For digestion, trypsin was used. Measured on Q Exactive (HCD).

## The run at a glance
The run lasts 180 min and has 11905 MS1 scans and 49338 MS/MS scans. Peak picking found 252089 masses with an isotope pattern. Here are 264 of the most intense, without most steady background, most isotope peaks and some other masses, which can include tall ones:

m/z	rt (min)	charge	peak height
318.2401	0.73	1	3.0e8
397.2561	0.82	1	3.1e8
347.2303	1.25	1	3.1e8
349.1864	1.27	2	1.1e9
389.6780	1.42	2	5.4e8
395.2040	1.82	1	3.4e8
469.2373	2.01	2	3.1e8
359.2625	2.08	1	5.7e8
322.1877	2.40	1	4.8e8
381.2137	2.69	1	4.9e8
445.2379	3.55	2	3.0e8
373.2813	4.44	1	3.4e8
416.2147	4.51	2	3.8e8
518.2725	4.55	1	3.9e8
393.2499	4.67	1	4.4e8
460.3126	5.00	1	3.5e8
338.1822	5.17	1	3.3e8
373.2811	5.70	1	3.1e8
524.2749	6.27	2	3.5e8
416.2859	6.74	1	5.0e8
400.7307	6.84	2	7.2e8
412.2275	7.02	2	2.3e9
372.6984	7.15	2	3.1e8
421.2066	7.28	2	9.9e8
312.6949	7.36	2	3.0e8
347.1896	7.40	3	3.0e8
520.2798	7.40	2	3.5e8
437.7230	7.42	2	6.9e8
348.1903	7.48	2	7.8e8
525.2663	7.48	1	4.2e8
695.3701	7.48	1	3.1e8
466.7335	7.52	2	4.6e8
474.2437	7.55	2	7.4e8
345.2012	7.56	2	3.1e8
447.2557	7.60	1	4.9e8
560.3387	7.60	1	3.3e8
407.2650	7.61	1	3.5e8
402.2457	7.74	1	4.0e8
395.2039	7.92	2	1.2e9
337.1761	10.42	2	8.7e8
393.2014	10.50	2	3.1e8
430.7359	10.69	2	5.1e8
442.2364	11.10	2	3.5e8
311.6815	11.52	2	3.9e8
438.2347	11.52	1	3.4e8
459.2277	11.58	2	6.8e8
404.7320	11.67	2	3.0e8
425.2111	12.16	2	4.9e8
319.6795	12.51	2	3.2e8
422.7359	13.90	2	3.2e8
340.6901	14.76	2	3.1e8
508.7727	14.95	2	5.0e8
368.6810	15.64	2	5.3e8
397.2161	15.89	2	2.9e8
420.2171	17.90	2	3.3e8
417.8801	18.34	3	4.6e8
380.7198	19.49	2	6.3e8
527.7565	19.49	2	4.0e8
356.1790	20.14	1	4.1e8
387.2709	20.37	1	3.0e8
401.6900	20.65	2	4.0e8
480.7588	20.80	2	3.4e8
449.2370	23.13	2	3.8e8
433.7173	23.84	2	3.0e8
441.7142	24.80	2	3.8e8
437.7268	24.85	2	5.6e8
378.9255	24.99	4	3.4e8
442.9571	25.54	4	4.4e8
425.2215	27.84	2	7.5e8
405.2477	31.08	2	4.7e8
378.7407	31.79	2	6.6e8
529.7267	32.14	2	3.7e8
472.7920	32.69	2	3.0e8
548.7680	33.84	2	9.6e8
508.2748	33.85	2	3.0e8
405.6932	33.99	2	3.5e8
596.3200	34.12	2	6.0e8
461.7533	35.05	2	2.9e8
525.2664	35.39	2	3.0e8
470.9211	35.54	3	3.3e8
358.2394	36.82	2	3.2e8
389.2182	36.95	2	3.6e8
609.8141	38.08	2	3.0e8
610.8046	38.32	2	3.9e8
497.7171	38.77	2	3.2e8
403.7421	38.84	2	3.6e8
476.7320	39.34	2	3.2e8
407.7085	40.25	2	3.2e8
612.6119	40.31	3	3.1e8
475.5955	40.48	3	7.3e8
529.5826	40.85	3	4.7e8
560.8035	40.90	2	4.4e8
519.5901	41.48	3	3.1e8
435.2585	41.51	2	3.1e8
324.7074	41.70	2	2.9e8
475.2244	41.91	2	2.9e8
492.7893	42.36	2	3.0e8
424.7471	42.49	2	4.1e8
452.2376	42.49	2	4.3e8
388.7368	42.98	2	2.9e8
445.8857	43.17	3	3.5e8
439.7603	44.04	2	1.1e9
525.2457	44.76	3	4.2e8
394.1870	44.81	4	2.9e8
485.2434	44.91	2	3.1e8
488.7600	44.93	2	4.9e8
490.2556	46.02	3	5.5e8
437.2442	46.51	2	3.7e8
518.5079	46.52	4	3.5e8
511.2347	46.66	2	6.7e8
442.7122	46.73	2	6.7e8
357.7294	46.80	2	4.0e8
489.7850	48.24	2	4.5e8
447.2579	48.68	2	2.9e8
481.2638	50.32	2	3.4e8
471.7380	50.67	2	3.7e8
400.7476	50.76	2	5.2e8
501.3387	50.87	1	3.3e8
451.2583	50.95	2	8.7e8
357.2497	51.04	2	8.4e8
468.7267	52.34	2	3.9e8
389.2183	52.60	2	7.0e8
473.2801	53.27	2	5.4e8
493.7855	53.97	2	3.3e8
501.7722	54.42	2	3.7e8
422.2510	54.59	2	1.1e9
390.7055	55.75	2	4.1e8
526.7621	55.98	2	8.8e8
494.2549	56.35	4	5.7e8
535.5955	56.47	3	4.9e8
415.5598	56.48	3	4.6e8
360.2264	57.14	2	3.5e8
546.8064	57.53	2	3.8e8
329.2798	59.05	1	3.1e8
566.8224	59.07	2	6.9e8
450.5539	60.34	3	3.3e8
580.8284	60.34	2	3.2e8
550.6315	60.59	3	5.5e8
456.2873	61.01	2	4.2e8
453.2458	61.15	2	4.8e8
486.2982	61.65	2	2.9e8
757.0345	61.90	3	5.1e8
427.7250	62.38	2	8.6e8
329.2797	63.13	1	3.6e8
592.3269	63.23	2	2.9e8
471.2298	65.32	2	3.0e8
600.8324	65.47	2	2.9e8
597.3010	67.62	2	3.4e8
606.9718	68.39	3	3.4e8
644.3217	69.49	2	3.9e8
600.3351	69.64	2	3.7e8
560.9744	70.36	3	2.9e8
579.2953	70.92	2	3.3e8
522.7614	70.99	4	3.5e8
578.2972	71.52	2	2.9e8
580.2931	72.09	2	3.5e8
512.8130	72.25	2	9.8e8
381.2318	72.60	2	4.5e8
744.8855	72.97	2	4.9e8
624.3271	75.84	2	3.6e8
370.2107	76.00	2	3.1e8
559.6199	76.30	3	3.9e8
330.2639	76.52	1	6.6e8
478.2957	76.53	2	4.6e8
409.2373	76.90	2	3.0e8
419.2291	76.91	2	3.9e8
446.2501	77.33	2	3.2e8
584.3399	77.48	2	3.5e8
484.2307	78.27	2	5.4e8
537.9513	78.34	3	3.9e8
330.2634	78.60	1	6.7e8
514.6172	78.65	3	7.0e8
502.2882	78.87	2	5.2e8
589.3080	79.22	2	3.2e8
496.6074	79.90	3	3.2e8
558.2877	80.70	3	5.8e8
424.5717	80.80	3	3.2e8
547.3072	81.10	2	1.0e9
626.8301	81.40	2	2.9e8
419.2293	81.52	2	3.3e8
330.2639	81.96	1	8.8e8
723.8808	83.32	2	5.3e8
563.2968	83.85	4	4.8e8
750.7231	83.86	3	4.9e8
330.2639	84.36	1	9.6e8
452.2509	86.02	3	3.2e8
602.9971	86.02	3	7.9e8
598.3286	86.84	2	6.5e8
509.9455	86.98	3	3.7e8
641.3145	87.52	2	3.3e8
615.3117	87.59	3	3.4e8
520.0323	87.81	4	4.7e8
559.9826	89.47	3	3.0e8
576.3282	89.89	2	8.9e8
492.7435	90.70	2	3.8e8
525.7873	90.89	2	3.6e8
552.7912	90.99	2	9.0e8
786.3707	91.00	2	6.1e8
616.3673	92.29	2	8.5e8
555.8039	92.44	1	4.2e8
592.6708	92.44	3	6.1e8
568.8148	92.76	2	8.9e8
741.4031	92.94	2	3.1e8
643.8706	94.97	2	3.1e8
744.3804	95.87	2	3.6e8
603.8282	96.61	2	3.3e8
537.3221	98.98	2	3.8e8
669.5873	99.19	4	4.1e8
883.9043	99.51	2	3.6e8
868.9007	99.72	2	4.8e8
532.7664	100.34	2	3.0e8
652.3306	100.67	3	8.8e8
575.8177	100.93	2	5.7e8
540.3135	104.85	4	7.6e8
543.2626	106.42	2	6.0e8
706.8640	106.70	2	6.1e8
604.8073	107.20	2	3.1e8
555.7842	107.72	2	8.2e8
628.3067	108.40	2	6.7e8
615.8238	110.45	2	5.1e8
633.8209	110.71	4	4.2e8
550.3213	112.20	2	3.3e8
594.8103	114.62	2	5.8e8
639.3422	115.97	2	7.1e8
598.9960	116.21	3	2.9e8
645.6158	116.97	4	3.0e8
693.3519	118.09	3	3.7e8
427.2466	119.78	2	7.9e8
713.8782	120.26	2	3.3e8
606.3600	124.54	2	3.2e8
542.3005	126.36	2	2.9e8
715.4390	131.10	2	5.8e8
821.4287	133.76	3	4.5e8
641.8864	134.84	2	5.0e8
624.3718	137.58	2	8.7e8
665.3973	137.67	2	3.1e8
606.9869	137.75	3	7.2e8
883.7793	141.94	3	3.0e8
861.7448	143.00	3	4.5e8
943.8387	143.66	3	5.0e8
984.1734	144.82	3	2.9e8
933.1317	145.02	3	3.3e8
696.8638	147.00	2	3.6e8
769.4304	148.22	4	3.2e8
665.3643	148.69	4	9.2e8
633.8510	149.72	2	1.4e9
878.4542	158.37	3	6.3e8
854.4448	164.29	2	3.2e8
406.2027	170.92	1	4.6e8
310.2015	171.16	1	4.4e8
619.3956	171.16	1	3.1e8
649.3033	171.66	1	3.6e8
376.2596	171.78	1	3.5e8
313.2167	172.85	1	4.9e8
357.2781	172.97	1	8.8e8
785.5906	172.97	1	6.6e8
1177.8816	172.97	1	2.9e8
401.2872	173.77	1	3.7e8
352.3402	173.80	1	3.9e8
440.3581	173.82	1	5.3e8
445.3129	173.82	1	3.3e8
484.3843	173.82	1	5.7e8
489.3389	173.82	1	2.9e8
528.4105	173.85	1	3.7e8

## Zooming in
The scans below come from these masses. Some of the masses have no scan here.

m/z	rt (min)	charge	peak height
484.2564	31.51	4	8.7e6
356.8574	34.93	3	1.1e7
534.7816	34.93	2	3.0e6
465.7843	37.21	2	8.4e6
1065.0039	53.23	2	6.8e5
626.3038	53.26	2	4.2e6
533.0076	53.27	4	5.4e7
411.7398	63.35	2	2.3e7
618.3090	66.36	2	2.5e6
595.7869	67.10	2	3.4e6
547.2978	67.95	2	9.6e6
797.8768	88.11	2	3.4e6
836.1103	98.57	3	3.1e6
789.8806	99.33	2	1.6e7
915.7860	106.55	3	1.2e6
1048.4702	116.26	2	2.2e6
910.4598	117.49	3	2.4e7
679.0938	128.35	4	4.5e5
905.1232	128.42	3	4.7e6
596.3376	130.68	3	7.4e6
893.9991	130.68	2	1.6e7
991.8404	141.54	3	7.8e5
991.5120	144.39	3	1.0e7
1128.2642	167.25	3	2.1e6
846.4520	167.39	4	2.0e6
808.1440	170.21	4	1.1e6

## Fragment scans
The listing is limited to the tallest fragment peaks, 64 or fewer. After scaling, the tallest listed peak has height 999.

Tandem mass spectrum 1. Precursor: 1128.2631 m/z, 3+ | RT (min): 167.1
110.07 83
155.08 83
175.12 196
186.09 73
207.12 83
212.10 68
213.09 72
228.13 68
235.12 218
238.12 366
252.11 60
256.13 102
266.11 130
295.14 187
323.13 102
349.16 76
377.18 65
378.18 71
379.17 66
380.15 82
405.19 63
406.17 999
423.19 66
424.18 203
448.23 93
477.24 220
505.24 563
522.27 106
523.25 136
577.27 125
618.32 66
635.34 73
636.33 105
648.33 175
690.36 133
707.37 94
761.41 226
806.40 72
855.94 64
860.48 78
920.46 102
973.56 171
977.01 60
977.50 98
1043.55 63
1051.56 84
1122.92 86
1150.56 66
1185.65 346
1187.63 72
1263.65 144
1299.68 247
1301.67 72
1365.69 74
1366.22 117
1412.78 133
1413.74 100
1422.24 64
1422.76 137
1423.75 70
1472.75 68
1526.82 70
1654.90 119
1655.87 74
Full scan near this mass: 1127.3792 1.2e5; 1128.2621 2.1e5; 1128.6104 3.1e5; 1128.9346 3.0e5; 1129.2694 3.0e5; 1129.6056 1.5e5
Plausible peptides:
  QGPGTVLASDIELPHNVEIINPDLVLGTLSDR	highly likely, 90%
Annotated peaks: 110.07 = imm. H, 155.08 = internal GP, 175.12 = y1+, 186.09 = b2+, 207.12 = internal PH-CO, 212.10 = internal NP, 213.09 = internal PD, 228.13 = internal IN, 235.12 = internal PH, 238.12 = internal PGT-H2O, 252.11 = internal HN, 256.13 = internal PGT, 266.11 = b3-NH3+, 323.13 = b4-NH3+, 349.16 = internal PHN, 377.18 = y3+, 423.19 = b5-H2O+, 424.18 = b5-NH3+, 448.23 = internal PHNV, 477.24 = internal ELPH, 522.27 = b6-H2O+, 523.25 = b6-NH3+, 577.27 = internal PHNVE, 635.34 = b7-H2O+, 636.33 = b7-NH3+, 648.33 = y6+, 690.36 = internal PHNVEI, 707.37 = b8-NH3+, 761.41 = y7+, 806.40 = b16-H2O++, 855.94 = b17-H2O++, 860.48 = y8+, 920.46 = b18-H2O++, 973.56 = y9+, 977.01 = b19-H2O++, 977.50 = b19-NH3++, 1051.56 = y19++, 1150.56 = b12-H2O+, 1185.65 = y11+, 1263.65 = b13-H2O+, 1299.68 = y12+, 1412.78 = y13+, 1413.74 = y26-NH3++, 1654.90 = y15+

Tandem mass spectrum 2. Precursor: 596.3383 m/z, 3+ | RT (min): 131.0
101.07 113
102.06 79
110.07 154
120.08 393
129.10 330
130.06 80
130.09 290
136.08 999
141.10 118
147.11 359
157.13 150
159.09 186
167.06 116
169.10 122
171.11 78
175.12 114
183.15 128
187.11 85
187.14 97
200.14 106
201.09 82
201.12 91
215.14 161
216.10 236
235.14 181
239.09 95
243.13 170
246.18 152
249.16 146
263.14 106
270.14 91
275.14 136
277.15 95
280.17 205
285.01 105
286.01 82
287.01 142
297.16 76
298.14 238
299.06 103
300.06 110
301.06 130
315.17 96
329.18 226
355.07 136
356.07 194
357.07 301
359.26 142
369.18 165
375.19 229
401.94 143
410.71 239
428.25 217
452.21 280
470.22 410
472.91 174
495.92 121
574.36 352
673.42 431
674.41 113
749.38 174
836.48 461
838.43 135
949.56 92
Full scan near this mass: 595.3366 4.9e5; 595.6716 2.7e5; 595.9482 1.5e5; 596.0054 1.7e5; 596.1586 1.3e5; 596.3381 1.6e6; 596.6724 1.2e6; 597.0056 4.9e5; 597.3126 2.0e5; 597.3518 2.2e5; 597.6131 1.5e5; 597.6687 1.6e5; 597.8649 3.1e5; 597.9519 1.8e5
Plausible peptides:
  PAEATPLSALYVSQLVK	almost certain, 99%
Annotated peaks: 101.07 = imm. Q, 102.06 = imm. E, 129.10 = y1-H2O+, 130.09 = y1-NH3+, 136.08 = imm. Y, 141.10 = a2+, 147.11 = y1+, 169.10 = b2+, 187.11 = internal VS, 201.09 = internal AE, 201.12 = internal LS, 216.10 = internal SQ, 235.14 = internal YV-CO, 246.18 = y2+, 249.16 = internal LY-CO, 263.14 = internal YV, 270.14 = a3+, 277.15 = internal LY, 297.16 = internal VSQ-H2O, 298.14 = b3+, 315.17 = internal VSQ, 329.18 = internal SQL, 359.26 = y3+, 369.18 = b4+, 428.25 = internal VSQL, 452.21 = b5-H2O+, 470.22 = b5+, 574.36 = y5+, 673.42 = y6+, 749.38 = b8-H2O+, 836.48 = y7+, 838.43 = b9+

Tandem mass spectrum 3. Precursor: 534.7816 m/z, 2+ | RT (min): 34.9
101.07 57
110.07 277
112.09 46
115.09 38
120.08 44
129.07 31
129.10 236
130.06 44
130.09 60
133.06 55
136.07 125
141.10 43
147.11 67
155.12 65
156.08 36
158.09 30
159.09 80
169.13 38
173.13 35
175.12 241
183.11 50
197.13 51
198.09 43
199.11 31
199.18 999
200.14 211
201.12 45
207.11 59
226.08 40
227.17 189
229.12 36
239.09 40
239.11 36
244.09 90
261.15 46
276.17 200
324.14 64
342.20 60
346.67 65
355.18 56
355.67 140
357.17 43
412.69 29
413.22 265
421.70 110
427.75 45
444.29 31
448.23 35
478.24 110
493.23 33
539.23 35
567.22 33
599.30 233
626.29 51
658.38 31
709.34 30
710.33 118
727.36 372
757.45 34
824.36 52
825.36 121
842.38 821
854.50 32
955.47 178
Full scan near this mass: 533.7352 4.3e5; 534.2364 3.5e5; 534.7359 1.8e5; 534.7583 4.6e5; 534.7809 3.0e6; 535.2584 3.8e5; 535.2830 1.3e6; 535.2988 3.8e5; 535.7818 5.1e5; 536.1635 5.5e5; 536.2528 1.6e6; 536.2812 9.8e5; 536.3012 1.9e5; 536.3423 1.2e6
Plausible peptides:
  IIDQWHTR	almost certain, 99%
Annotated peaks: 101.07 = imm. Q, 110.07 = imm. H, 112.09 = imm. R-NH3, 158.09 = y1-NH3+, 159.09 = imm. W, 175.12 = y1+, 199.18 = a2+, 201.12 = internal ID-CO, 227.17 = b2+, 229.12 = internal ID, 244.09 = internal DQ, 276.17 = y2+, 324.14 = internal WH, 342.20 = b3+, 355.18 = y5-H2O++, 355.67 = y5-NH3++, 357.17 = internal IDQ, 412.69 = y6-H2O++, 413.22 = y3+, 421.70 = y6++, 478.24 = y7++, 599.30 = y4+, 709.34 = y5-H2O+, 710.33 = y5-NH3+, 727.36 = y5+, 825.36 = y6-NH3+, 842.38 = y6+, 955.47 = y7+

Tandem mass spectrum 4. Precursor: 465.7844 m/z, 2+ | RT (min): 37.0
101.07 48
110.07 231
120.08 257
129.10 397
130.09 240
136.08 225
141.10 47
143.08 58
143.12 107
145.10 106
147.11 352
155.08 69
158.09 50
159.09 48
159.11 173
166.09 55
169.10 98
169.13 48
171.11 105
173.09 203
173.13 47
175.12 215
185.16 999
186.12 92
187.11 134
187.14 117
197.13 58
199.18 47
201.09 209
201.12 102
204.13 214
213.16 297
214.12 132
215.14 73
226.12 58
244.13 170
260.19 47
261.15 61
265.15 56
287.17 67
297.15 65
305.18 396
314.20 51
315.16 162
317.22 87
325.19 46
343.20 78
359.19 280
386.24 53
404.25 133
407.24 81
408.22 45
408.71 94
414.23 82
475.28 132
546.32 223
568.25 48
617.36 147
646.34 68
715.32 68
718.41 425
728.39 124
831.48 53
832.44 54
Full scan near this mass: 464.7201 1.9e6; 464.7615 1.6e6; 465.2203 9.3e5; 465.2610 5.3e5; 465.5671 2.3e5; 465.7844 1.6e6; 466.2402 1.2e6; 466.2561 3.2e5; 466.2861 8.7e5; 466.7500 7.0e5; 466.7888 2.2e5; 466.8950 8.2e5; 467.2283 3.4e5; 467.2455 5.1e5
Plausible peptides:
  VLTAAAVTGK	almost certain, 99%
Annotated peaks: 129.10 = y1-H2O+, 130.09 = y1-NH3+, 143.08 = internal AA, 143.12 = internal AV-CO, 145.10 = internal TA-CO, 147.11 = y1+, 155.08 = internal TA-H2O, 171.11 = internal AV, 173.09 = internal TA, 173.13 = internal VT-CO, 185.16 = a2+, 186.12 = y2-H2O+, 187.11 = y2-NH3+, 187.14 = internal LT-CO, 197.13 = internal LT-H2O, 201.12 = internal VT, 204.13 = y2+, 213.16 = b2+, 214.12 = internal AAA, 215.14 = internal LT, 226.12 = internal TAA-H2O, 244.13 = internal TAA, 265.15 = y6-NH3++, 287.17 = y3-H2O+, 305.18 = y3+, 314.20 = b3+, 315.16 = internal TAAA, 343.20 = internal AAVT, 386.24 = y4-H2O+, 404.25 = y4+, 407.24 = y9-H2O++, 475.28 = y5+, 546.32 = y6+, 617.36 = y7+, 718.41 = y8+

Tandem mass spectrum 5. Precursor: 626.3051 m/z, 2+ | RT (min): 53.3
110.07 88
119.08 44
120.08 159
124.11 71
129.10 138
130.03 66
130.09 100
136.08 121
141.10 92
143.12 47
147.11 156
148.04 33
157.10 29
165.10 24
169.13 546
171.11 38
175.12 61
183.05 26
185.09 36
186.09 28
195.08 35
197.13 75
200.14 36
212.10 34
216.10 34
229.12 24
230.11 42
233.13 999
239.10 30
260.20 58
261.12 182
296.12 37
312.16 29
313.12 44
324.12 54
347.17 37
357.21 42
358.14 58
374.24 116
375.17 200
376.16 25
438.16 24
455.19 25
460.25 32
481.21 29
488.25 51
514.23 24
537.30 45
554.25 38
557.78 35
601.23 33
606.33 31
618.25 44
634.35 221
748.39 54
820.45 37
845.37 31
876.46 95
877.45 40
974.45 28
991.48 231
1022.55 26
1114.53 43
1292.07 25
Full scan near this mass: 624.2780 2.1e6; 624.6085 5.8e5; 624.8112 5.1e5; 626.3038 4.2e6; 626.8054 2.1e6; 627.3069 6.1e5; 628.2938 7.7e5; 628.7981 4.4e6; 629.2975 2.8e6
Plausible peptides:
  M[Oxidation]LN[Deamidated]GANPYNIK	highly likely, 95%
Annotated peaks: 129.10 = y1-H2O+, 130.09 = y1-NH3+, 136.08 = imm. Y, 147.11 = y1+, 186.09 = internal AN, 197.13 = b2-CH4SO+, 212.10 = internal NP, 229.12 = internal LN[Deamidated], 233.13 = a2+, 260.20 = y2+, 261.12 = b2+, 312.16 = b3-CH4SO+, 357.21 = y3-NH3+, 358.14 = b3-H2O+, 374.24 = y3+, 375.17 = internal NPY, 376.16 = b3+, 488.25 = internal PYNI, 537.30 = y4+, 554.25 = b6-CH4SO+, 601.23 = b6-NH3+, 618.25 = b6+, 634.35 = y5+, 748.39 = y6+, 876.46 = y8+, 974.45 = y9-NH3+, 991.48 = y9+

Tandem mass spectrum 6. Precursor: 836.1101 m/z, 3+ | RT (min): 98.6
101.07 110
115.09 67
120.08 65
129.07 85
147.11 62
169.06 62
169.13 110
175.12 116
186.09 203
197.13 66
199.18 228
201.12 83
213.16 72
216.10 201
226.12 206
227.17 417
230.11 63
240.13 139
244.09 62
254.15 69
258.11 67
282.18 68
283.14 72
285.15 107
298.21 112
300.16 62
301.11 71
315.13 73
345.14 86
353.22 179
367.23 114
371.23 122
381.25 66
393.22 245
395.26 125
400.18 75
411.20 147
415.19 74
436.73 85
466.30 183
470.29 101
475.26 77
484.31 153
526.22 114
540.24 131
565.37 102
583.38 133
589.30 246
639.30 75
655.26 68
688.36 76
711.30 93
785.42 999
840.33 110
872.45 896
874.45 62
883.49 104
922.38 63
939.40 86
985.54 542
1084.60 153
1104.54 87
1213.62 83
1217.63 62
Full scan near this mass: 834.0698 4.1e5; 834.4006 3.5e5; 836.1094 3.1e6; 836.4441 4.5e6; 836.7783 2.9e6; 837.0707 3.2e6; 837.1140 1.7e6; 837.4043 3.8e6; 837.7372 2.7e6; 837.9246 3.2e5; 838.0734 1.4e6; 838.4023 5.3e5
Plausible peptides:
  ILASVVGQDPQGQEVLSPVNAQTR	almost certain, 99%
Annotated peaks: 101.07 = imm. Q, 169.13 = internal PV-CO, 175.12 = y1+, 186.09 = internal GQ, 197.13 = internal PV, 199.18 = a2+, 201.12 = internal LS, 213.16 = internal VL, 216.10 = internal QD-CO, 226.12 = internal PQ, 227.17 = b2+, 230.11 = internal QT, 244.09 = internal QD, 258.11 = internal QE, 283.14 = internal PQG, 285.15 = internal VGQ, 298.21 = b3+, 301.11 = internal GQD, 315.13 = internal GQE, 367.23 = b4-H2O+, 371.23 = internal LASV, 393.22 = y7++, 400.18 = internal VGQD, 411.20 = internal PQGQ, 415.19 = internal NAQT, 436.73 = y8++, 466.30 = b5-H2O+, 475.26 = y4+, 484.31 = b5+, 540.24 = internal PQGQE, 565.37 = b6-H2O+, 583.38 = b6+, 589.30 = y5+, 639.30 = internal PQGQEV, 688.36 = y6+, 785.42 = y7+, 872.45 = y8+, 883.49 = b9+, 985.54 = y9+, 1084.60 = y10+

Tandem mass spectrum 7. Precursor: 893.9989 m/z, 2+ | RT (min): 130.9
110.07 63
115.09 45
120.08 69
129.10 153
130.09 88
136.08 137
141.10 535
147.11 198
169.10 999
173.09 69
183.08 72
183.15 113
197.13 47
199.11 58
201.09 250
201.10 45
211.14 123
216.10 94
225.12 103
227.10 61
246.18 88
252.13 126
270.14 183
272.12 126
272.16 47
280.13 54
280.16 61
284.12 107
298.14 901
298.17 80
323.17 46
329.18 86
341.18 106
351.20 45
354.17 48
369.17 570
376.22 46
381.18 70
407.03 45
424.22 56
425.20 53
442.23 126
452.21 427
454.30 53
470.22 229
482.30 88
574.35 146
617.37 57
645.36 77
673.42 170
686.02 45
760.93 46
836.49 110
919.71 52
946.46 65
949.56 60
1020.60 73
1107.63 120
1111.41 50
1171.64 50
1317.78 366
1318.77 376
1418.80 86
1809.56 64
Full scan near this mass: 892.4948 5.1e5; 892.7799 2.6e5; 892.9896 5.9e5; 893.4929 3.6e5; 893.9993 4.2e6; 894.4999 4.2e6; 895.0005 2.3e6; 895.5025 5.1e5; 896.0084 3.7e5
Same neutral mass as scan 2, at another charge and at about the same time. The peaks in common include scan 2's b3+, b4+, b5+, y1+, y2+, y5+, y6+ and y7+.
Plausible peptides:
  PAEATPLSALYVSQLVK	almost certain, 99%
Annotated peaks: 129.10 = y1-H2O+, 130.09 = y1-NH3+, 136.08 = imm. Y, 141.10 = a2+, 147.11 = y1+, 169.10 = b2+, 173.09 = internal AT, 183.08 = internal AE-H2O, 183.15 = internal PL-CO, 199.11 = internal TP, 201.09 = internal AE, 211.14 = internal PL, 216.10 = internal SQ, 246.18 = y2+, 270.14 = a3+, 272.12 = internal AEA, 272.16 = internal LSA, 280.13 = b3-H2O+, 280.16 = internal PLS-H2O, 298.14 = b3+, 298.17 = internal PLS, 329.18 = internal SQL, 341.18 = a4+, 369.17 = b4+, 376.22 = internal LYV, 442.23 = a5+, 452.21 = b5-H2O+, 470.22 = b5+, 482.30 = internal PLSAL, 574.35 = y5+, 645.36 = internal PLSALY, 673.42 = y6+, 836.49 = y7+, 949.56 = y8+, 1020.60 = y9+, 1107.63 = y10+, 1317.78 = y12+, 1318.77 = y12+ isotope, 1418.80 = y13+

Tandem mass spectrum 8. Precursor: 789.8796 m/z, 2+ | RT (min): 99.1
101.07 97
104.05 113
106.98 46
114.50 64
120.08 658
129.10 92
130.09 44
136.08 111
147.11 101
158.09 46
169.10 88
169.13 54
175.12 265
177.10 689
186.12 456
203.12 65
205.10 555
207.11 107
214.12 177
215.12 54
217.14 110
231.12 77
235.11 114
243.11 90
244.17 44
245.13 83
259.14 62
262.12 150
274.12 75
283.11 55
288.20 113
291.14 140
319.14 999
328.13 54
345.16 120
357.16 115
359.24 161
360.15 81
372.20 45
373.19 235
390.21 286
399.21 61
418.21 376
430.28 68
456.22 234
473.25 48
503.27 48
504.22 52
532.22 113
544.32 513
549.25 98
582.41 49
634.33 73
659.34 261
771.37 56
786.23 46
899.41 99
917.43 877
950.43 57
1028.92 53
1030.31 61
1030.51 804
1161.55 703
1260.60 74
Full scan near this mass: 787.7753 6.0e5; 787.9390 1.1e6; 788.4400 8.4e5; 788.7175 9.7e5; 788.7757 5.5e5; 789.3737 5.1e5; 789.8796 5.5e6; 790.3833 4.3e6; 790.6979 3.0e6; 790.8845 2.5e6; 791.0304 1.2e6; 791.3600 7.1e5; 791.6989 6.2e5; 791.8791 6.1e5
Plausible peptides:
  GFNVMIEEDNAALR	almost certain, 99%
Annotated peaks: 104.05 = imm. M, 120.08 = imm. F, 158.09 = y1-NH3+, 175.12 = y1+, 177.10 = a2+, 186.12 = internal NV-CO, 203.12 = internal VM-CO, 205.10 = b2+, 214.12 = internal NV, 217.14 = internal MI-CO, 231.12 = internal VM, 245.13 = internal MI, 262.12 = internal FN, 288.20 = y2+, 291.14 = a3+, 319.14 = b3+, 345.16 = internal NVM, 359.24 = y3+, 390.21 = a4+, 418.21 = b4+, 430.28 = y4+, 532.22 = b5-NH3+, 544.32 = y5+, 549.25 = b5+, 659.34 = y6+, 771.37 = y7-NH3+, 899.41 = y8-H2O+, 917.43 = y8+, 1030.51 = y9+, 1161.55 = y10+, 1260.60 = y11+

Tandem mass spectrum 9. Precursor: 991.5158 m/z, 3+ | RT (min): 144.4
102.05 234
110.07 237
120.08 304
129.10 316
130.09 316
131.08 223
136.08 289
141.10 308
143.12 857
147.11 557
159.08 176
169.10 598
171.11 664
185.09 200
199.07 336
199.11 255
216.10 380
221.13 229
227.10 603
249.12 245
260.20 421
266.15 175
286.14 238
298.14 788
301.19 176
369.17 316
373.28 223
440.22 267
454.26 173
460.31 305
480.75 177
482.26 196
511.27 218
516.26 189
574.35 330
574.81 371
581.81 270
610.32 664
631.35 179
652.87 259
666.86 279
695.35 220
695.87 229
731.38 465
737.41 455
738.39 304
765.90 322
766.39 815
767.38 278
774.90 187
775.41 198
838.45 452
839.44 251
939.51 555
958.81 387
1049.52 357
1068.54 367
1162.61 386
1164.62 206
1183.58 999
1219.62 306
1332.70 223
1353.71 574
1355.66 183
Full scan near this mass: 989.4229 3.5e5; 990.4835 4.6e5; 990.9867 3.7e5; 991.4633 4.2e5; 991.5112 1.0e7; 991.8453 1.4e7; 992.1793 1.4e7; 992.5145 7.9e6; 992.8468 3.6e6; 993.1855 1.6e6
Plausible peptides:
  APEALFHPSVLGLESAGIDETTYNSILK	almost certain, 99%
Annotated peaks: 102.05 = imm. E, 110.07 = imm. H, 120.08 = imm. F, 129.10 = y1-H2O+, 130.09 = y1-NH3+, 131.08 = internal SA-CO, 136.08 = imm. Y, 141.10 = a2+, 143.12 = internal LG-CO, 147.11 = y1+, 159.08 = internal SA, 169.10 = b2+, 171.11 = internal LG, 185.09 = internal PS, 199.11 = internal PE-CO, 216.10 = internal SAG, 227.10 = internal PE, 260.20 = y2+, 286.14 = internal GID, 298.14 = b3+, 369.17 = b4+, 373.28 = y3+, 454.26 = a5+, 460.31 = y4+, 482.26 = b5+, 516.26 = b10-H2O++, 574.35 = y5+, 581.81 = b11++, 610.32 = b12++, 666.86 = b13++, 695.35 = internal PEALFH, 731.38 = b14++, 737.41 = y6+, 738.39 = a7+, 765.90 = b15-H2O++, 766.39 = b7+, 774.90 = b15++, 838.45 = y7+, 939.51 = y8+, 1049.52 = b10+, 1068.54 = y9+, 1162.61 = b11+, 1183.58 = y10+, 1219.62 = b12+

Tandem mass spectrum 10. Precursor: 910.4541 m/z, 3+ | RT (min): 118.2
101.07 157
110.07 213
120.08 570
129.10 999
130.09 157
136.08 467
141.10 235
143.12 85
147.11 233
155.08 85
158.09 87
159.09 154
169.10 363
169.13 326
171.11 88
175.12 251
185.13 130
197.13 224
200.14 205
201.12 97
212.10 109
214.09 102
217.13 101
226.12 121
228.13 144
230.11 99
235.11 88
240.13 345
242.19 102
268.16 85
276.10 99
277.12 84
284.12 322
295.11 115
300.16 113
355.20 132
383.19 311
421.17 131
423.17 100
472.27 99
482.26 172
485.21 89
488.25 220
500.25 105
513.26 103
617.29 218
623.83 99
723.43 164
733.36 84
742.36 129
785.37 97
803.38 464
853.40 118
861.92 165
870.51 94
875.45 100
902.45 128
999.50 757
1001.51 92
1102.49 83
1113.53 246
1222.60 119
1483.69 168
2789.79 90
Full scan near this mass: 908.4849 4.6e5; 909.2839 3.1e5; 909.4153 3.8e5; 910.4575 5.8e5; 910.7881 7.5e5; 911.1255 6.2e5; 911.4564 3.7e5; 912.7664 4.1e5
Plausible peptides:
  KLPADVVFM[Oxidation]QTPAAMNPVWEQNAR	highly likely, 90%
Annotated peaks: 101.07 = imm. Q, 120.08 = imm. F, 158.09 = y1-NH3+, 159.09 = imm. W, 175.12 = y1+, 197.13 = b4-NH3++, 240.13 = internal PAA, 242.19 = b2+, 284.12 = internal PAD, 383.19 = internal PADV, 423.17 = internal FM[Oxidation]Q, 482.26 = internal PADVV, 488.25 = y4+, 500.25 = y8++, 617.29 = y5+, 623.83 = b11++, 723.43 = b7+, 733.36 = y13-H2O++, 742.36 = y13++, 785.37 = y6-H2O+, 803.38 = y6+, 870.51 = b8+, 902.45 = y7+, 999.50 = y8+, 1113.53 = y9+, 1483.69 = y13+

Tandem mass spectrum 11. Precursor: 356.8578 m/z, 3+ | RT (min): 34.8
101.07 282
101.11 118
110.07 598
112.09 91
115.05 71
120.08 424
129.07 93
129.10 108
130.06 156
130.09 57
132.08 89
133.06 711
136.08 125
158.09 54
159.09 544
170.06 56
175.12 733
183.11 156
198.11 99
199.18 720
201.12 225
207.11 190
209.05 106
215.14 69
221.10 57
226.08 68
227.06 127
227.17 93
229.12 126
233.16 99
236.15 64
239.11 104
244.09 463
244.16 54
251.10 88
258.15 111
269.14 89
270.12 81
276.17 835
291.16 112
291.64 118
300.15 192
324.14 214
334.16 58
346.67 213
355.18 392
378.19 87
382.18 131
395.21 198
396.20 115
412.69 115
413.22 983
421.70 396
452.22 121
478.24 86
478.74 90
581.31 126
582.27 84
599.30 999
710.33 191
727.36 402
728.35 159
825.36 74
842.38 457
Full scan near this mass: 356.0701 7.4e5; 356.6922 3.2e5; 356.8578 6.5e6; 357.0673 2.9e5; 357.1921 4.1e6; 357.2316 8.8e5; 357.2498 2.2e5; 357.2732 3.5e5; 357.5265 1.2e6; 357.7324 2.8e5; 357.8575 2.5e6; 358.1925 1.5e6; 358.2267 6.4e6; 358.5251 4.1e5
The same neutral mass as scan 3, at another charge and at about the same time. Recurring here: that scan's y1+, y2+, y3+, y4+, y5+, y6+, y6++ and y7++.
Plausible peptides:
  IIDQWHTR	almost certain, 99%
Annotated peaks: 101.07 = imm. Q, 110.07 = imm. H, 112.09 = imm. R-NH3, 158.09 = y1-NH3+, 159.09 = imm. W, 175.12 = y1+, 198.11 = y3-H2O++, 199.18 = a2+, 201.12 = internal ID-CO, 207.11 = y3++, 221.10 = internal HT-H2O, 227.17 = b2+, 229.12 = internal ID, 239.11 = internal HT, 244.09 = internal DQ, 258.15 = y2-H2O+, 276.17 = y2+, 291.64 = y4-NH3++, 300.15 = y4++, 324.14 = internal WH, 355.18 = y5-H2O++, 395.21 = y3-H2O+, 396.20 = y3-NH3+, 412.69 = y6-H2O++, 413.22 = y3+, 421.70 = y6++, 478.24 = y7++, 478.74 = y7++ isotope, 582.27 = y4-NH3+, 599.30 = y4+, 710.33 = y5-NH3+, 727.36 = y5+, 825.36 = y6-NH3+, 842.38 = y6+

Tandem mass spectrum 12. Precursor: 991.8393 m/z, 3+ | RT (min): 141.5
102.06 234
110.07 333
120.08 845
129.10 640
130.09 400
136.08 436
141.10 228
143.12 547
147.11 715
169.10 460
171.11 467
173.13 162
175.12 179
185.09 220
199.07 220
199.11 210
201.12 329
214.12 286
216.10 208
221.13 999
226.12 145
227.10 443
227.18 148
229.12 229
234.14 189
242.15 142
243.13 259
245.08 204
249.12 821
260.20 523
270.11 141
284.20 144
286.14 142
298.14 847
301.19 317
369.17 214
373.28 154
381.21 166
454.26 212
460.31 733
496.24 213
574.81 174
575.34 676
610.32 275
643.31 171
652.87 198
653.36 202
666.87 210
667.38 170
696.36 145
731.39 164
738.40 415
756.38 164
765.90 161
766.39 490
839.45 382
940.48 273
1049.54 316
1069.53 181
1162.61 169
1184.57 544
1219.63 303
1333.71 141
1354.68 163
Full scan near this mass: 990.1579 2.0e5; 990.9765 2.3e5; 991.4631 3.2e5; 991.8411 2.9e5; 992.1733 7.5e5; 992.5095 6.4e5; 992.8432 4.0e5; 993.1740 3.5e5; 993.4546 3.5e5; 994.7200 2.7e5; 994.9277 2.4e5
Compared with scan 9, the neutral mass is about 0.97 Da heavier. Shared peaks include scan 9's b12+, b12++, b13++, b14++, y1+, y2+, y3+ and y4+. Moved by the same mass: scan 9's y6+ to 738.40, y8+ to 940.48, y10+ to 1184.57.
Plausible peptides:
  APEALFHPSVLGLESAGIDETTYN[Deamidated]SILK	almost certain, 99%
Annotated peaks: 102.06 = imm. E, 110.07 = imm. H, 120.08 = imm. F, 129.10 = y1-H2O+, 130.09 = y1-NH3+, 136.08 = imm. Y, 141.10 = a2+, 143.12 = internal LG-CO, 147.11 = y1+, 169.10 = b2+, 171.11 = internal LG, 173.13 = internal SI-CO, 185.09 = internal PS, 199.11 = internal PE-CO, 201.12 = internal SI, 216.10 = internal SAG, 227.10 = internal PE, 227.18 = internal IL, 229.12 = internal ID, 242.15 = internal AGI, 243.13 = internal LE, 245.08 = internal DE, 260.20 = y2+, 284.20 = internal LGL, 286.14 = internal GID, 298.14 = b3+, 369.17 = b4+, 373.28 = y3+, 454.26 = internal PSVLG, 460.31 = y4+, 575.34 = y5+, 610.32 = b12++, 666.87 = b13++, 731.39 = b14++, 738.40 = y6+, 765.90 = b15-H2O++, 766.39 = b7+, 839.45 = y7+, 940.48 = y8+, 1049.54 = b10+, 1069.53 = y9+, 1162.61 = b11+, 1184.57 = y10+, 1219.63 = b12+, 1354.68 = y12+

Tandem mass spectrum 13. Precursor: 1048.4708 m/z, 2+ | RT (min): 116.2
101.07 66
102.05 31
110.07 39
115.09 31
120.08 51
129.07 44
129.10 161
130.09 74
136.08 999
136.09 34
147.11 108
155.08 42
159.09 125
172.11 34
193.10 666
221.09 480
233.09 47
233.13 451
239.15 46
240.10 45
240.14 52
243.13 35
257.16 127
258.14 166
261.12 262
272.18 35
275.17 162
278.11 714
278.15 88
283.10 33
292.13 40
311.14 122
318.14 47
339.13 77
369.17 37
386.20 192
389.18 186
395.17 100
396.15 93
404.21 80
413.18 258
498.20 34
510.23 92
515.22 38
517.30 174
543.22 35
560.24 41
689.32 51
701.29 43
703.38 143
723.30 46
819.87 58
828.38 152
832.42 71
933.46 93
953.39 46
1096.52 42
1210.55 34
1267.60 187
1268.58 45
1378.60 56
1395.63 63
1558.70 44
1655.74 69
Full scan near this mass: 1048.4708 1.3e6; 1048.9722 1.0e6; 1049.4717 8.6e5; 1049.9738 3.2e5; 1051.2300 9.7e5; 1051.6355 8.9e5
Plausible peptides:
  GYGYPYQGNYTEWLEQK	almost certain, 99%
Annotated peaks: 101.07 = imm. Q, 102.05 = imm. E, 129.10 = y1-H2O+, 130.09 = y1-NH3+, 136.08 = imm. Y, 147.11 = y1+, 159.09 = imm. W, 193.10 = a2+, 221.09 = b2+, 233.13 = internal YP-CO, 243.13 = internal LE, 257.16 = y2-H2O+, 258.14 = y2-NH3+, 261.12 = internal YP, 275.17 = y2+, 278.11 = b3+, 292.13 = internal YQ, 318.14 = internal GYP, 386.20 = y3-H2O+, 389.18 = internal PYQ, 404.21 = y3+, 517.30 = y4+, 560.24 = internal PYQGN, 689.32 = y11-H2O++, 701.29 = b6+, 703.38 = y5+, 723.30 = internal PYQGNY, 819.87 = y13-NH3++, 828.38 = y13++, 832.42 = y6+, 933.46 = y7+, 1096.52 = y8+, 1267.60 = y10+, 1395.63 = y11+, 1558.70 = y12+, 1655.74 = y13+

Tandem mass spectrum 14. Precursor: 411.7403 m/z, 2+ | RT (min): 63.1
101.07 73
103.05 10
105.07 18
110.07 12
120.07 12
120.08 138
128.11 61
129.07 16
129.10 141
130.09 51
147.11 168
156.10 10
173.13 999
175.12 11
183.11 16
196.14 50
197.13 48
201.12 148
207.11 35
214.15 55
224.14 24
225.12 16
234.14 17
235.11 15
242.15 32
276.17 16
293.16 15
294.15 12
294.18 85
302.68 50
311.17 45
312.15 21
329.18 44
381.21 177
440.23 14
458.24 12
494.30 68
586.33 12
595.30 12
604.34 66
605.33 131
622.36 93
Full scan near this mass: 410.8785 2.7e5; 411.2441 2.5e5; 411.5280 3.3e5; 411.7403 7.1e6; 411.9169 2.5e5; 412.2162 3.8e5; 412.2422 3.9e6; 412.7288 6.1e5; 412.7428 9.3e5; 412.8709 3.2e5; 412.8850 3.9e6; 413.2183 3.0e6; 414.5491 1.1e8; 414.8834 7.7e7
Plausible peptides:
  SIAGISFK	highly likely, 85%
Annotated peaks: 101.07 = internal AG-CO, 120.08 = imm. F, 129.07 = internal AG, 129.10 = y1-H2O+, 130.09 = y1-NH3+, 147.11 = y1+, 173.13 = a2+, 183.11 = b2-H2O+, 201.12 = b2+, 207.11 = internal SF-CO, 235.11 = internal SF, 242.15 = internal IAG, 276.17 = y2-H2O+, 294.18 = y2+, 302.68 = y6-H2O++, 311.17 = b4-H2O+, 329.18 = b4+, 381.21 = y3+, 494.30 = y4+, 604.34 = y6-H2O+, 605.33 = y6-NH3+, 622.36 = y6+

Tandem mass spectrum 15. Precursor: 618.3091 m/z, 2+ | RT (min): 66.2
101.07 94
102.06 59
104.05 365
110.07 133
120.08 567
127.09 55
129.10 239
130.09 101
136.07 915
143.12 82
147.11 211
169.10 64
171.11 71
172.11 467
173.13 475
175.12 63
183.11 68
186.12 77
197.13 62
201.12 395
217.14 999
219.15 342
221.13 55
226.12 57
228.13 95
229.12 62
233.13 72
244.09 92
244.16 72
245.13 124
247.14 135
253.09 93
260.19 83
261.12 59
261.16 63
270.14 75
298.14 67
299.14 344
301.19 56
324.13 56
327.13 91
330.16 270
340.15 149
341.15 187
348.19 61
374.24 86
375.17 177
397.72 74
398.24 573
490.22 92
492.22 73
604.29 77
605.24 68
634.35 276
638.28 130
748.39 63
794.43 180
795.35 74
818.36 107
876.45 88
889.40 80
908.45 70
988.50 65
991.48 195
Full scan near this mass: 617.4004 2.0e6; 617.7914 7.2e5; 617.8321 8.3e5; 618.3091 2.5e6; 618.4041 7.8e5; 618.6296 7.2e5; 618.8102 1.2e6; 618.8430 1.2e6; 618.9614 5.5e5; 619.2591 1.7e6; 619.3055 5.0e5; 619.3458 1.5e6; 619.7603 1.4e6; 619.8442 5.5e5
Relative to scan 5, the neutral mass is about 15.99 Da lighter. Shared peaks include scan 5's y1+, y2+, y3+, y5+, y6+, y8+ and y9+. Shifted by that mass: that scan's b2+ to 245.13.
Plausible peptides:
  MLN[Deamidated]GANPYNIK	highly likely, 90%
Annotated peaks: 104.05 = imm. M, 129.10 = y1-H2O+, 130.09 = y1-NH3+, 136.07 = imm. Y, 147.11 = y1+, 217.14 = a2+, 244.09 = internal N[Deamidated]GA, 245.13 = b2+, 260.19 = y2+, 374.24 = y3+, 375.17 = internal NPY, 634.35 = y5+, 748.39 = y6+, 876.45 = y8+, 991.48 = y9+

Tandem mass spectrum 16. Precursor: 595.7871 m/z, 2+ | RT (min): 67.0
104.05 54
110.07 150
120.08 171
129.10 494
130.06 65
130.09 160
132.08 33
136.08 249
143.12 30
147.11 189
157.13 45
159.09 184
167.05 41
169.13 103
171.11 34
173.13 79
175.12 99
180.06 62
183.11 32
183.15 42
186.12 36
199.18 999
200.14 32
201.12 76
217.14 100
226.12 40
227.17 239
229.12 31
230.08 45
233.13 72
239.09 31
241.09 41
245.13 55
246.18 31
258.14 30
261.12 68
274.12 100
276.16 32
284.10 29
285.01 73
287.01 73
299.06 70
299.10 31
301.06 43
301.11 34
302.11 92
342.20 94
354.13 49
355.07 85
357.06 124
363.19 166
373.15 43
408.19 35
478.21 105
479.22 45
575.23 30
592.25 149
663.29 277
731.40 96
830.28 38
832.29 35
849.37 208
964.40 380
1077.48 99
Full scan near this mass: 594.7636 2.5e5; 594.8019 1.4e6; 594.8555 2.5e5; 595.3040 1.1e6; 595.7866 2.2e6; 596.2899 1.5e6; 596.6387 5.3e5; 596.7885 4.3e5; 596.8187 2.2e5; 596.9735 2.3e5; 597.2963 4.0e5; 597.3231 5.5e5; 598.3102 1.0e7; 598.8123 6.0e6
Plausible peptides:
  ILDWANDSEK	almost certain, 99%
Annotated peaks: 129.10 = y1-H2O+, 130.09 = y1-NH3+, 147.11 = y1+, 159.09 = imm. W, 199.18 = a2+, 201.12 = internal LD-CO, 227.17 = b2+, 229.12 = internal LD, 230.08 = internal ND, 258.14 = y2-H2O+, 274.12 = internal DW-CO, 276.16 = y2+, 301.11 = internal AND, 302.11 = internal DW, 342.20 = b3+, 363.19 = y3+, 373.15 = internal DWA, 478.21 = y4+, 575.23 = y5-NH3+, 592.25 = y5+, 663.29 = y6+, 849.37 = y7+, 964.40 = y8+, 1077.48 = y9+

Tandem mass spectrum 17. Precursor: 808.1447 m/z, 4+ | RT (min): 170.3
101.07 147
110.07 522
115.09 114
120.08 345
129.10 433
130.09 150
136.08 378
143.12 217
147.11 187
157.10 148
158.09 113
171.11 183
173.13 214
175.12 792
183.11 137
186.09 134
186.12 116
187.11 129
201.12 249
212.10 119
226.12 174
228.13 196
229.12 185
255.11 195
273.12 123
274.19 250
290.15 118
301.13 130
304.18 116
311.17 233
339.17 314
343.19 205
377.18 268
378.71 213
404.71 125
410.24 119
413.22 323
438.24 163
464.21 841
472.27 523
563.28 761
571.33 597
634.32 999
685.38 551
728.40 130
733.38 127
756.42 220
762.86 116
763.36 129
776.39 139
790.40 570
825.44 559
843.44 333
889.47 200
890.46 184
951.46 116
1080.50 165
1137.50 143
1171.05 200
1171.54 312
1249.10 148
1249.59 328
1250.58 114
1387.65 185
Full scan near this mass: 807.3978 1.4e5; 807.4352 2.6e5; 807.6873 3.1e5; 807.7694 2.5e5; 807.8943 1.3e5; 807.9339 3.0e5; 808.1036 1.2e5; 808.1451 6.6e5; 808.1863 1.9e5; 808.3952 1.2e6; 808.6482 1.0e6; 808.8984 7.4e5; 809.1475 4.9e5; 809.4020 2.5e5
Plausible peptides:
  RFPAVNASIDGSDIVYHGYYDVGVAVSSDR	almost certain, 99%
Annotated peaks: 110.07 = imm. H, 120.08 = imm. F, 129.10 = internal VG-CO, 136.08 = imm. Y, 143.12 = internal AV-CO, 157.10 = internal VG, 158.09 = y1-NH3+, 171.11 = internal AV, 173.13 = internal SI-CO, 175.12 = y1+, 183.11 = internal SI-H2O, 186.09 = internal NA, 187.11 = internal VS, 201.12 = internal SI, 228.13 = internal GVA, 229.12 = internal ID, 273.12 = y2-NH3+, 290.15 = y2+, 301.13 = internal YH, 304.18 = b2+, 343.19 = b6++, 377.18 = y3+, 378.71 = b7++, 413.22 = b8-H2O++, 464.21 = y4+, 472.27 = b4+, 563.28 = y5+, 571.33 = b5+, 634.32 = y6+, 685.38 = b6+, 733.38 = y7+, 756.42 = b7+, 762.86 = y14++, 763.36 = y14++ isotope, 790.40 = y8+, 825.44 = b8-H2O+, 843.44 = b8+, 889.47 = y9+, 1171.05 = b21++, 1171.54 = b21++ isotope, 1249.10 = b23++, 1249.59 = b23++ isotope, 1387.65 = y13+

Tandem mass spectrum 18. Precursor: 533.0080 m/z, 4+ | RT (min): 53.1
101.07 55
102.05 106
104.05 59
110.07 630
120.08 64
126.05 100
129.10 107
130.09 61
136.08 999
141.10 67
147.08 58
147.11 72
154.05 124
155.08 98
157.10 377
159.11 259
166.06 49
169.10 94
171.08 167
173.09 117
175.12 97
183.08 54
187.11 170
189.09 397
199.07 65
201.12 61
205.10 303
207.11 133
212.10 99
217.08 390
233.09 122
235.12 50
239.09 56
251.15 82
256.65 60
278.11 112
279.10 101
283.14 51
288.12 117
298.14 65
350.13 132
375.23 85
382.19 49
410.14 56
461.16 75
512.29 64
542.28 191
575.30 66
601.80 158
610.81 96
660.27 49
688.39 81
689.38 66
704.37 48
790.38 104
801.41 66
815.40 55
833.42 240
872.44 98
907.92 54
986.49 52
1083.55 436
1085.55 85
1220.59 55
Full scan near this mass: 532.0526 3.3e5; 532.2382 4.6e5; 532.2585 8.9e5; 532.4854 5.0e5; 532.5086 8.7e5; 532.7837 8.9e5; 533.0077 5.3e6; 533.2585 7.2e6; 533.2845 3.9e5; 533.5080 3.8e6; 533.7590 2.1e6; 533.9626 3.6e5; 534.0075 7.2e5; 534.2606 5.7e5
Plausible peptides:
  VSEAYDMIHPNASTTHTVR	almost certain, 99%
Annotated peaks: 102.05 = imm. E, 104.05 = imm. M, 110.07 = imm. H, 136.08 = imm. Y, 159.11 = a2+, 169.10 = b2-H2O+, 171.08 = internal ST-H2O, 175.12 = y1+, 187.11 = b2+, 189.09 = internal ST, 199.07 = internal SE-H2O, 201.12 = internal TV, 212.10 = internal PN, 217.08 = internal SE, 235.12 = internal HP, 251.15 = internal IH, 256.65 = y4++, 279.10 = internal YD, 283.14 = internal PNA, 288.12 = internal SEA, 298.14 = b3-H2O+, 350.13 = internal AYD, 375.23 = y3+, 382.19 = internal MIH, 410.14 = internal YDM, 512.29 = y4+, 542.28 = y10++, 601.80 = y11-H2O++, 610.81 = y11++, 790.38 = y14++, 801.41 = y7+, 986.49 = y9+, 1083.55 = y10+, 1220.59 = y11+

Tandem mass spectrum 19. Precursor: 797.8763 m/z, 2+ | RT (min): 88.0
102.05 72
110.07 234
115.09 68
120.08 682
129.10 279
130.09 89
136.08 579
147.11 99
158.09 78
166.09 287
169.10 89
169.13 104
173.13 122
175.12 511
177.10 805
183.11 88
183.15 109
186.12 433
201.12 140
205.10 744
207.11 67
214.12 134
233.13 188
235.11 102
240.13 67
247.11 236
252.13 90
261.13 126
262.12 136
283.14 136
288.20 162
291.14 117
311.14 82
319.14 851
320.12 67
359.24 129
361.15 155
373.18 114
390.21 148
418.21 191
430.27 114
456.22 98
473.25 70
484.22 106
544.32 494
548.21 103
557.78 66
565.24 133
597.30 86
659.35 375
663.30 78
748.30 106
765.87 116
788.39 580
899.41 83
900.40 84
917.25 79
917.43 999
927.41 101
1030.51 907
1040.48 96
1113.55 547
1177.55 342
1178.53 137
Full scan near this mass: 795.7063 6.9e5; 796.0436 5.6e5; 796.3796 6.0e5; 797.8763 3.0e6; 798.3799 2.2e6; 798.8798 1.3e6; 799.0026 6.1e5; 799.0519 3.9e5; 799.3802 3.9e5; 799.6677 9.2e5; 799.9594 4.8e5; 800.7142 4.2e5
Relative to scan 8, the neutral mass is about 15.99 Da heavier. Recurring here: scan 8's y1+, y2+, y3+, y4+, y5+, y6+, y8+ and y9+. Moved by the same mass: scan 8's b5+ to 565.24, y10+ to 1177.55.
Plausible peptides:
  GFNVM[Oxidation]IEEDNAALR	almost certain, 99%
Annotated peaks: 102.05 = imm. E, 120.08 = imm. F, 158.09 = y1-NH3+, 175.12 = y1+, 177.10 = a2+, 186.12 = internal NV-CO, 205.10 = b2+, 214.12 = internal NV, 233.13 = internal M[Oxidation]I-CO, 247.11 = internal VM[Oxidation], 261.13 = internal M[Oxidation]I, 262.12 = internal FN, 288.20 = y2+, 291.14 = a3+, 319.14 = b3+, 359.24 = y3+, 361.15 = internal NVM[Oxidation], 390.21 = a4+, 418.21 = b4+, 430.27 = y4+, 544.32 = y5+, 565.24 = b5+, 659.35 = y6+, 788.39 = y7+, 900.40 = y8-NH3+, 917.43 = y8+, 1030.51 = y9+, 1113.55 = y10-CH4SO+, 1177.55 = y10+

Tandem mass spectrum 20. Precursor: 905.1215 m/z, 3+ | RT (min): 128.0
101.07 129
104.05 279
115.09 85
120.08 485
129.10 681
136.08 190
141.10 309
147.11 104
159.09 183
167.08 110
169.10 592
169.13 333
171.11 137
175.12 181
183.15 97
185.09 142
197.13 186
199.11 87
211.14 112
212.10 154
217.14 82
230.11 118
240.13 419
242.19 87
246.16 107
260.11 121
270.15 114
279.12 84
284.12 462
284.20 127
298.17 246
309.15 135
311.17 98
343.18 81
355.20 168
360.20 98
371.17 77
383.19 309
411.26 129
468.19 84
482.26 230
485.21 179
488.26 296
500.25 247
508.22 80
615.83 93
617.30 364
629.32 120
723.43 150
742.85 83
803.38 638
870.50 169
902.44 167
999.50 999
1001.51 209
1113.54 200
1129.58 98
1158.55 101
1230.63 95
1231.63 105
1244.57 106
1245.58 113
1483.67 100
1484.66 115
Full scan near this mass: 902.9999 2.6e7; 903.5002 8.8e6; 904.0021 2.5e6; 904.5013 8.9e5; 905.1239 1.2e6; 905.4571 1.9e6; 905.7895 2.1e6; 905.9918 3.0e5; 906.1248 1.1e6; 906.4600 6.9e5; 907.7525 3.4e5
Relative to scan 10, this peptide measures about 16.00 Da lighter. Shared peaks include that scan's y1+, y4+, y5+, y6+, y7+, y8+, y8++ and y9+. Shifted by that mass, divided by the ion's charge: that scan's b11++ to 615.83.
Plausible peptides:
  KLPADVVFMQTPAAMNPVWEQNAR	almost certain, 99%
Annotated peaks: 101.07 = imm. Q, 104.05 = imm. M, 120.08 = imm. F, 141.10 = internal PA-CO, 159.09 = imm. W, 169.10 = internal PA, 171.11 = internal TP-CO, 175.12 = y1+, 183.15 = internal LP-CO, 197.13 = b4-NH3++, 199.11 = internal TP, 211.14 = internal LP, 212.10 = internal NP, 230.11 = internal QT, 240.13 = internal PAA, 242.19 = b2+, 246.16 = y2+, 260.11 = internal MQ, 270.15 = internal TPA, 279.12 = internal FM, 284.12 = internal PAD, 309.15 = y5++, 311.17 = internal NPV, 343.18 = y3-NH3+, 360.20 = y3+, 371.17 = internal PAAM, 383.19 = internal PADV, 482.26 = internal PADVV, 485.21 = internal PAAMN, 488.26 = y4+, 500.25 = y8++, 508.22 = internal FMQT, 615.83 = b11++, 617.30 = y5+, 629.32 = internal PADVVF, 723.43 = b7+, 803.38 = y6+, 870.50 = b8+, 902.44 = y7+, 999.50 = y8+, 1113.54 = y9+, 1244.57 = y10+, 1245.58 = y10+ isotope

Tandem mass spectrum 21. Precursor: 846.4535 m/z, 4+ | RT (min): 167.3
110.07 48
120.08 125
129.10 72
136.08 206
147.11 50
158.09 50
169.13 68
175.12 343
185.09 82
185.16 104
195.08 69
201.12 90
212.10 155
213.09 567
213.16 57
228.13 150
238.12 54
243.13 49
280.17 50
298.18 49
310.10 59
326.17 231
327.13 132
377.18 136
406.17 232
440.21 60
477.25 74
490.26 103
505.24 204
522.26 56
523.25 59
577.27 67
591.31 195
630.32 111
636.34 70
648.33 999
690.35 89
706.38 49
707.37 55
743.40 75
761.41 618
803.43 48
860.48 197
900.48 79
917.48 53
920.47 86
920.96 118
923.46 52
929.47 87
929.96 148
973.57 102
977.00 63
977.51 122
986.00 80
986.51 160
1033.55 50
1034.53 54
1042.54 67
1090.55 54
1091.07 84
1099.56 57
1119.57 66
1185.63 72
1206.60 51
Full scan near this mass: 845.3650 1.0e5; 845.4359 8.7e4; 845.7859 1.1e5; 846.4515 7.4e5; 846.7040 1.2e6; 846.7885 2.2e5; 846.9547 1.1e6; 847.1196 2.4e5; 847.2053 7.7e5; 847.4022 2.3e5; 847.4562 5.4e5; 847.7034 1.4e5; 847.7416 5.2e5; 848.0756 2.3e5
The same neutral mass as scan 1, at another charge and at about the same time. Recurring here: that scan's y1+, y3+, y6+, y7+, y8+ and y9+.
Plausible peptides:
  QGPGTVLASDIELPHNVEIINPDLVLGTLSDR	highly likely, 90%
Annotated peaks: 110.07 = imm. H, 158.09 = a2+, 175.12 = y1+, 185.09 = internal PD-CO, 185.16 = internal VL-CO, 201.12 = internal TV, 212.10 = internal NP, 213.09 = internal PD, 213.16 = internal VL, 228.13 = internal IN, 243.13 = internal IE, 326.17 = internal PDL, 327.13 = internal NPD, 377.18 = y3+, 440.21 = internal INPD, 477.25 = internal ELPH, 490.26 = y4+, 522.26 = b6-H2O+, 523.25 = b6-NH3+, 577.27 = internal PHNVE, 591.31 = y5+, 630.32 = y6-H2O+, 636.34 = b7-NH3+, 648.33 = y6+, 690.35 = internal PHNVEI, 706.38 = b8-H2O+, 707.37 = b8-NH3+, 743.40 = y7-H2O+, 761.41 = y7+, 860.48 = y8+, 920.47 = b18-H2O++, 920.96 = b18-NH3++, 929.47 = b18++, 929.96 = b18++ isotope, 973.57 = y9+, 977.00 = b19-H2O++, 977.51 = b19-H2O++ isotope, 986.00 = b19++, 986.51 = b19++ isotope, 1033.55 = b20-H2O++, 1042.54 = b20++, 1091.07 = b21-NH3++

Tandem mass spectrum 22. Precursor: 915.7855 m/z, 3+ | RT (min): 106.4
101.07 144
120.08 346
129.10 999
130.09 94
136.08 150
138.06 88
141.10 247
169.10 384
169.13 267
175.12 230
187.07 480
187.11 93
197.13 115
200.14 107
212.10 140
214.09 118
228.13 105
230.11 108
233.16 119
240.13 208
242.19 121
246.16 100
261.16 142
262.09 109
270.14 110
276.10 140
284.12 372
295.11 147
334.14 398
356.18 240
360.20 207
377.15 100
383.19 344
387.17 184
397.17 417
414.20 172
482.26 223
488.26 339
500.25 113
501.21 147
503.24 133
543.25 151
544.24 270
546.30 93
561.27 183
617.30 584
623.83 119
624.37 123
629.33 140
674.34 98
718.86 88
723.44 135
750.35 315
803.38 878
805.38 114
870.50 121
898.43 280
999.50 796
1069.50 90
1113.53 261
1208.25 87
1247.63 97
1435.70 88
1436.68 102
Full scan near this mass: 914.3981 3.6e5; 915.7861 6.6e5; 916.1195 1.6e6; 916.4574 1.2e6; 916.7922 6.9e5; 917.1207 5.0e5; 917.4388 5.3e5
Relative to scan 10, this peptide measures about 15.99 Da heavier. The peaks in common include scan 10's b11++, y1+, y4+, y5+, y6+, y8+, y8++ and y9+. Shifted by that mass, divided by the ion's charge: scan 10's y13++ to 750.35.
Plausible peptides:
  KLPADVVFM[Oxidation]QTPAAM[Oxidation]NPVWEQNAR	almost certain, 99%
Annotated peaks: 101.07 = imm. Q, 120.08 = imm. F, 175.12 = y1+, 197.13 = b4-NH3++, 240.13 = internal PAA, 242.19 = b2+, 246.16 = y2+, 270.14 = internal TPA, 284.12 = internal PAD, 360.20 = y3+, 377.15 = internal M[Oxidation]QT, 383.19 = internal PADV, 387.17 = internal PAAM[Oxidation], 482.26 = internal PADVV, 488.26 = y4+, 500.25 = y8++, 501.21 = internal PAAM[Oxidation]N, 543.25 = internal VWEQ, 617.30 = y5+, 623.83 = b11++, 624.37 = b6+, 629.33 = internal PADVVF, 723.44 = b7+, 750.35 = y13++, 803.38 = y6+, 870.50 = b8+, 999.50 = y8+, 1113.53 = y9+, 1435.70 = y13-CH4SO+

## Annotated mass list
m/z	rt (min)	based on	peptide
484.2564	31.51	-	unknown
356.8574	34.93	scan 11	IIDQWHTR
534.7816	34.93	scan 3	IIDQWHTR
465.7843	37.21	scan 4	VLTAAAVTGK
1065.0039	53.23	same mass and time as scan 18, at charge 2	VSEAYDMIHPNASTTHTVR
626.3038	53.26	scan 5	M[Oxidation]LN[Deamidated]GANPYNIK
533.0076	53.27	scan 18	VSEAYDMIHPNASTTHTVR
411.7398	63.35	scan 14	SIAGISFK
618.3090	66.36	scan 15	MLN[Deamidated]GANPYNIK
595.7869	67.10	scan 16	ILDWANDSEK
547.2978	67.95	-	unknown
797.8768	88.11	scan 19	GFNVM[Oxidation]IEEDNAALR
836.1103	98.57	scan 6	ILASVVGQDPQGQEVLSPVNAQTR
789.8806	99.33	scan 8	GFNVMIEEDNAALR
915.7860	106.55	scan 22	KLPADVVFM[Oxidation]QTPAAM[Oxidation]NPVWEQNAR
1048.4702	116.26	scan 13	GYGYPYQGNYTEWLEQK
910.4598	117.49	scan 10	KLPADVVFM[Oxidation]QTPAAMNPVWEQNAR
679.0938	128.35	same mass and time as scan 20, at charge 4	KLPADVVFMQTPAAMNPVWEQNAR
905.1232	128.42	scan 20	KLPADVVFMQTPAAMNPVWEQNAR
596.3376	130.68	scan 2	PAEATPLSALYVSQLVK
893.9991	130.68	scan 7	PAEATPLSALYVSQLVK
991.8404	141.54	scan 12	APEALFHPSVLGLESAGIDETTYN[Deamidated]SILK
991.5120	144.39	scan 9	APEALFHPSVLGLESAGIDETTYNSILK
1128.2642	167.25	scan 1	QGPGTVLASDIELPHNVEIINPDLVLGTLSDR
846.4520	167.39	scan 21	QGPGTVLASDIELPHNVEIINPDLVLGTLSDR
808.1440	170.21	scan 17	RFPAVNASIDGSDIVYHGYYDVGVAVSSDR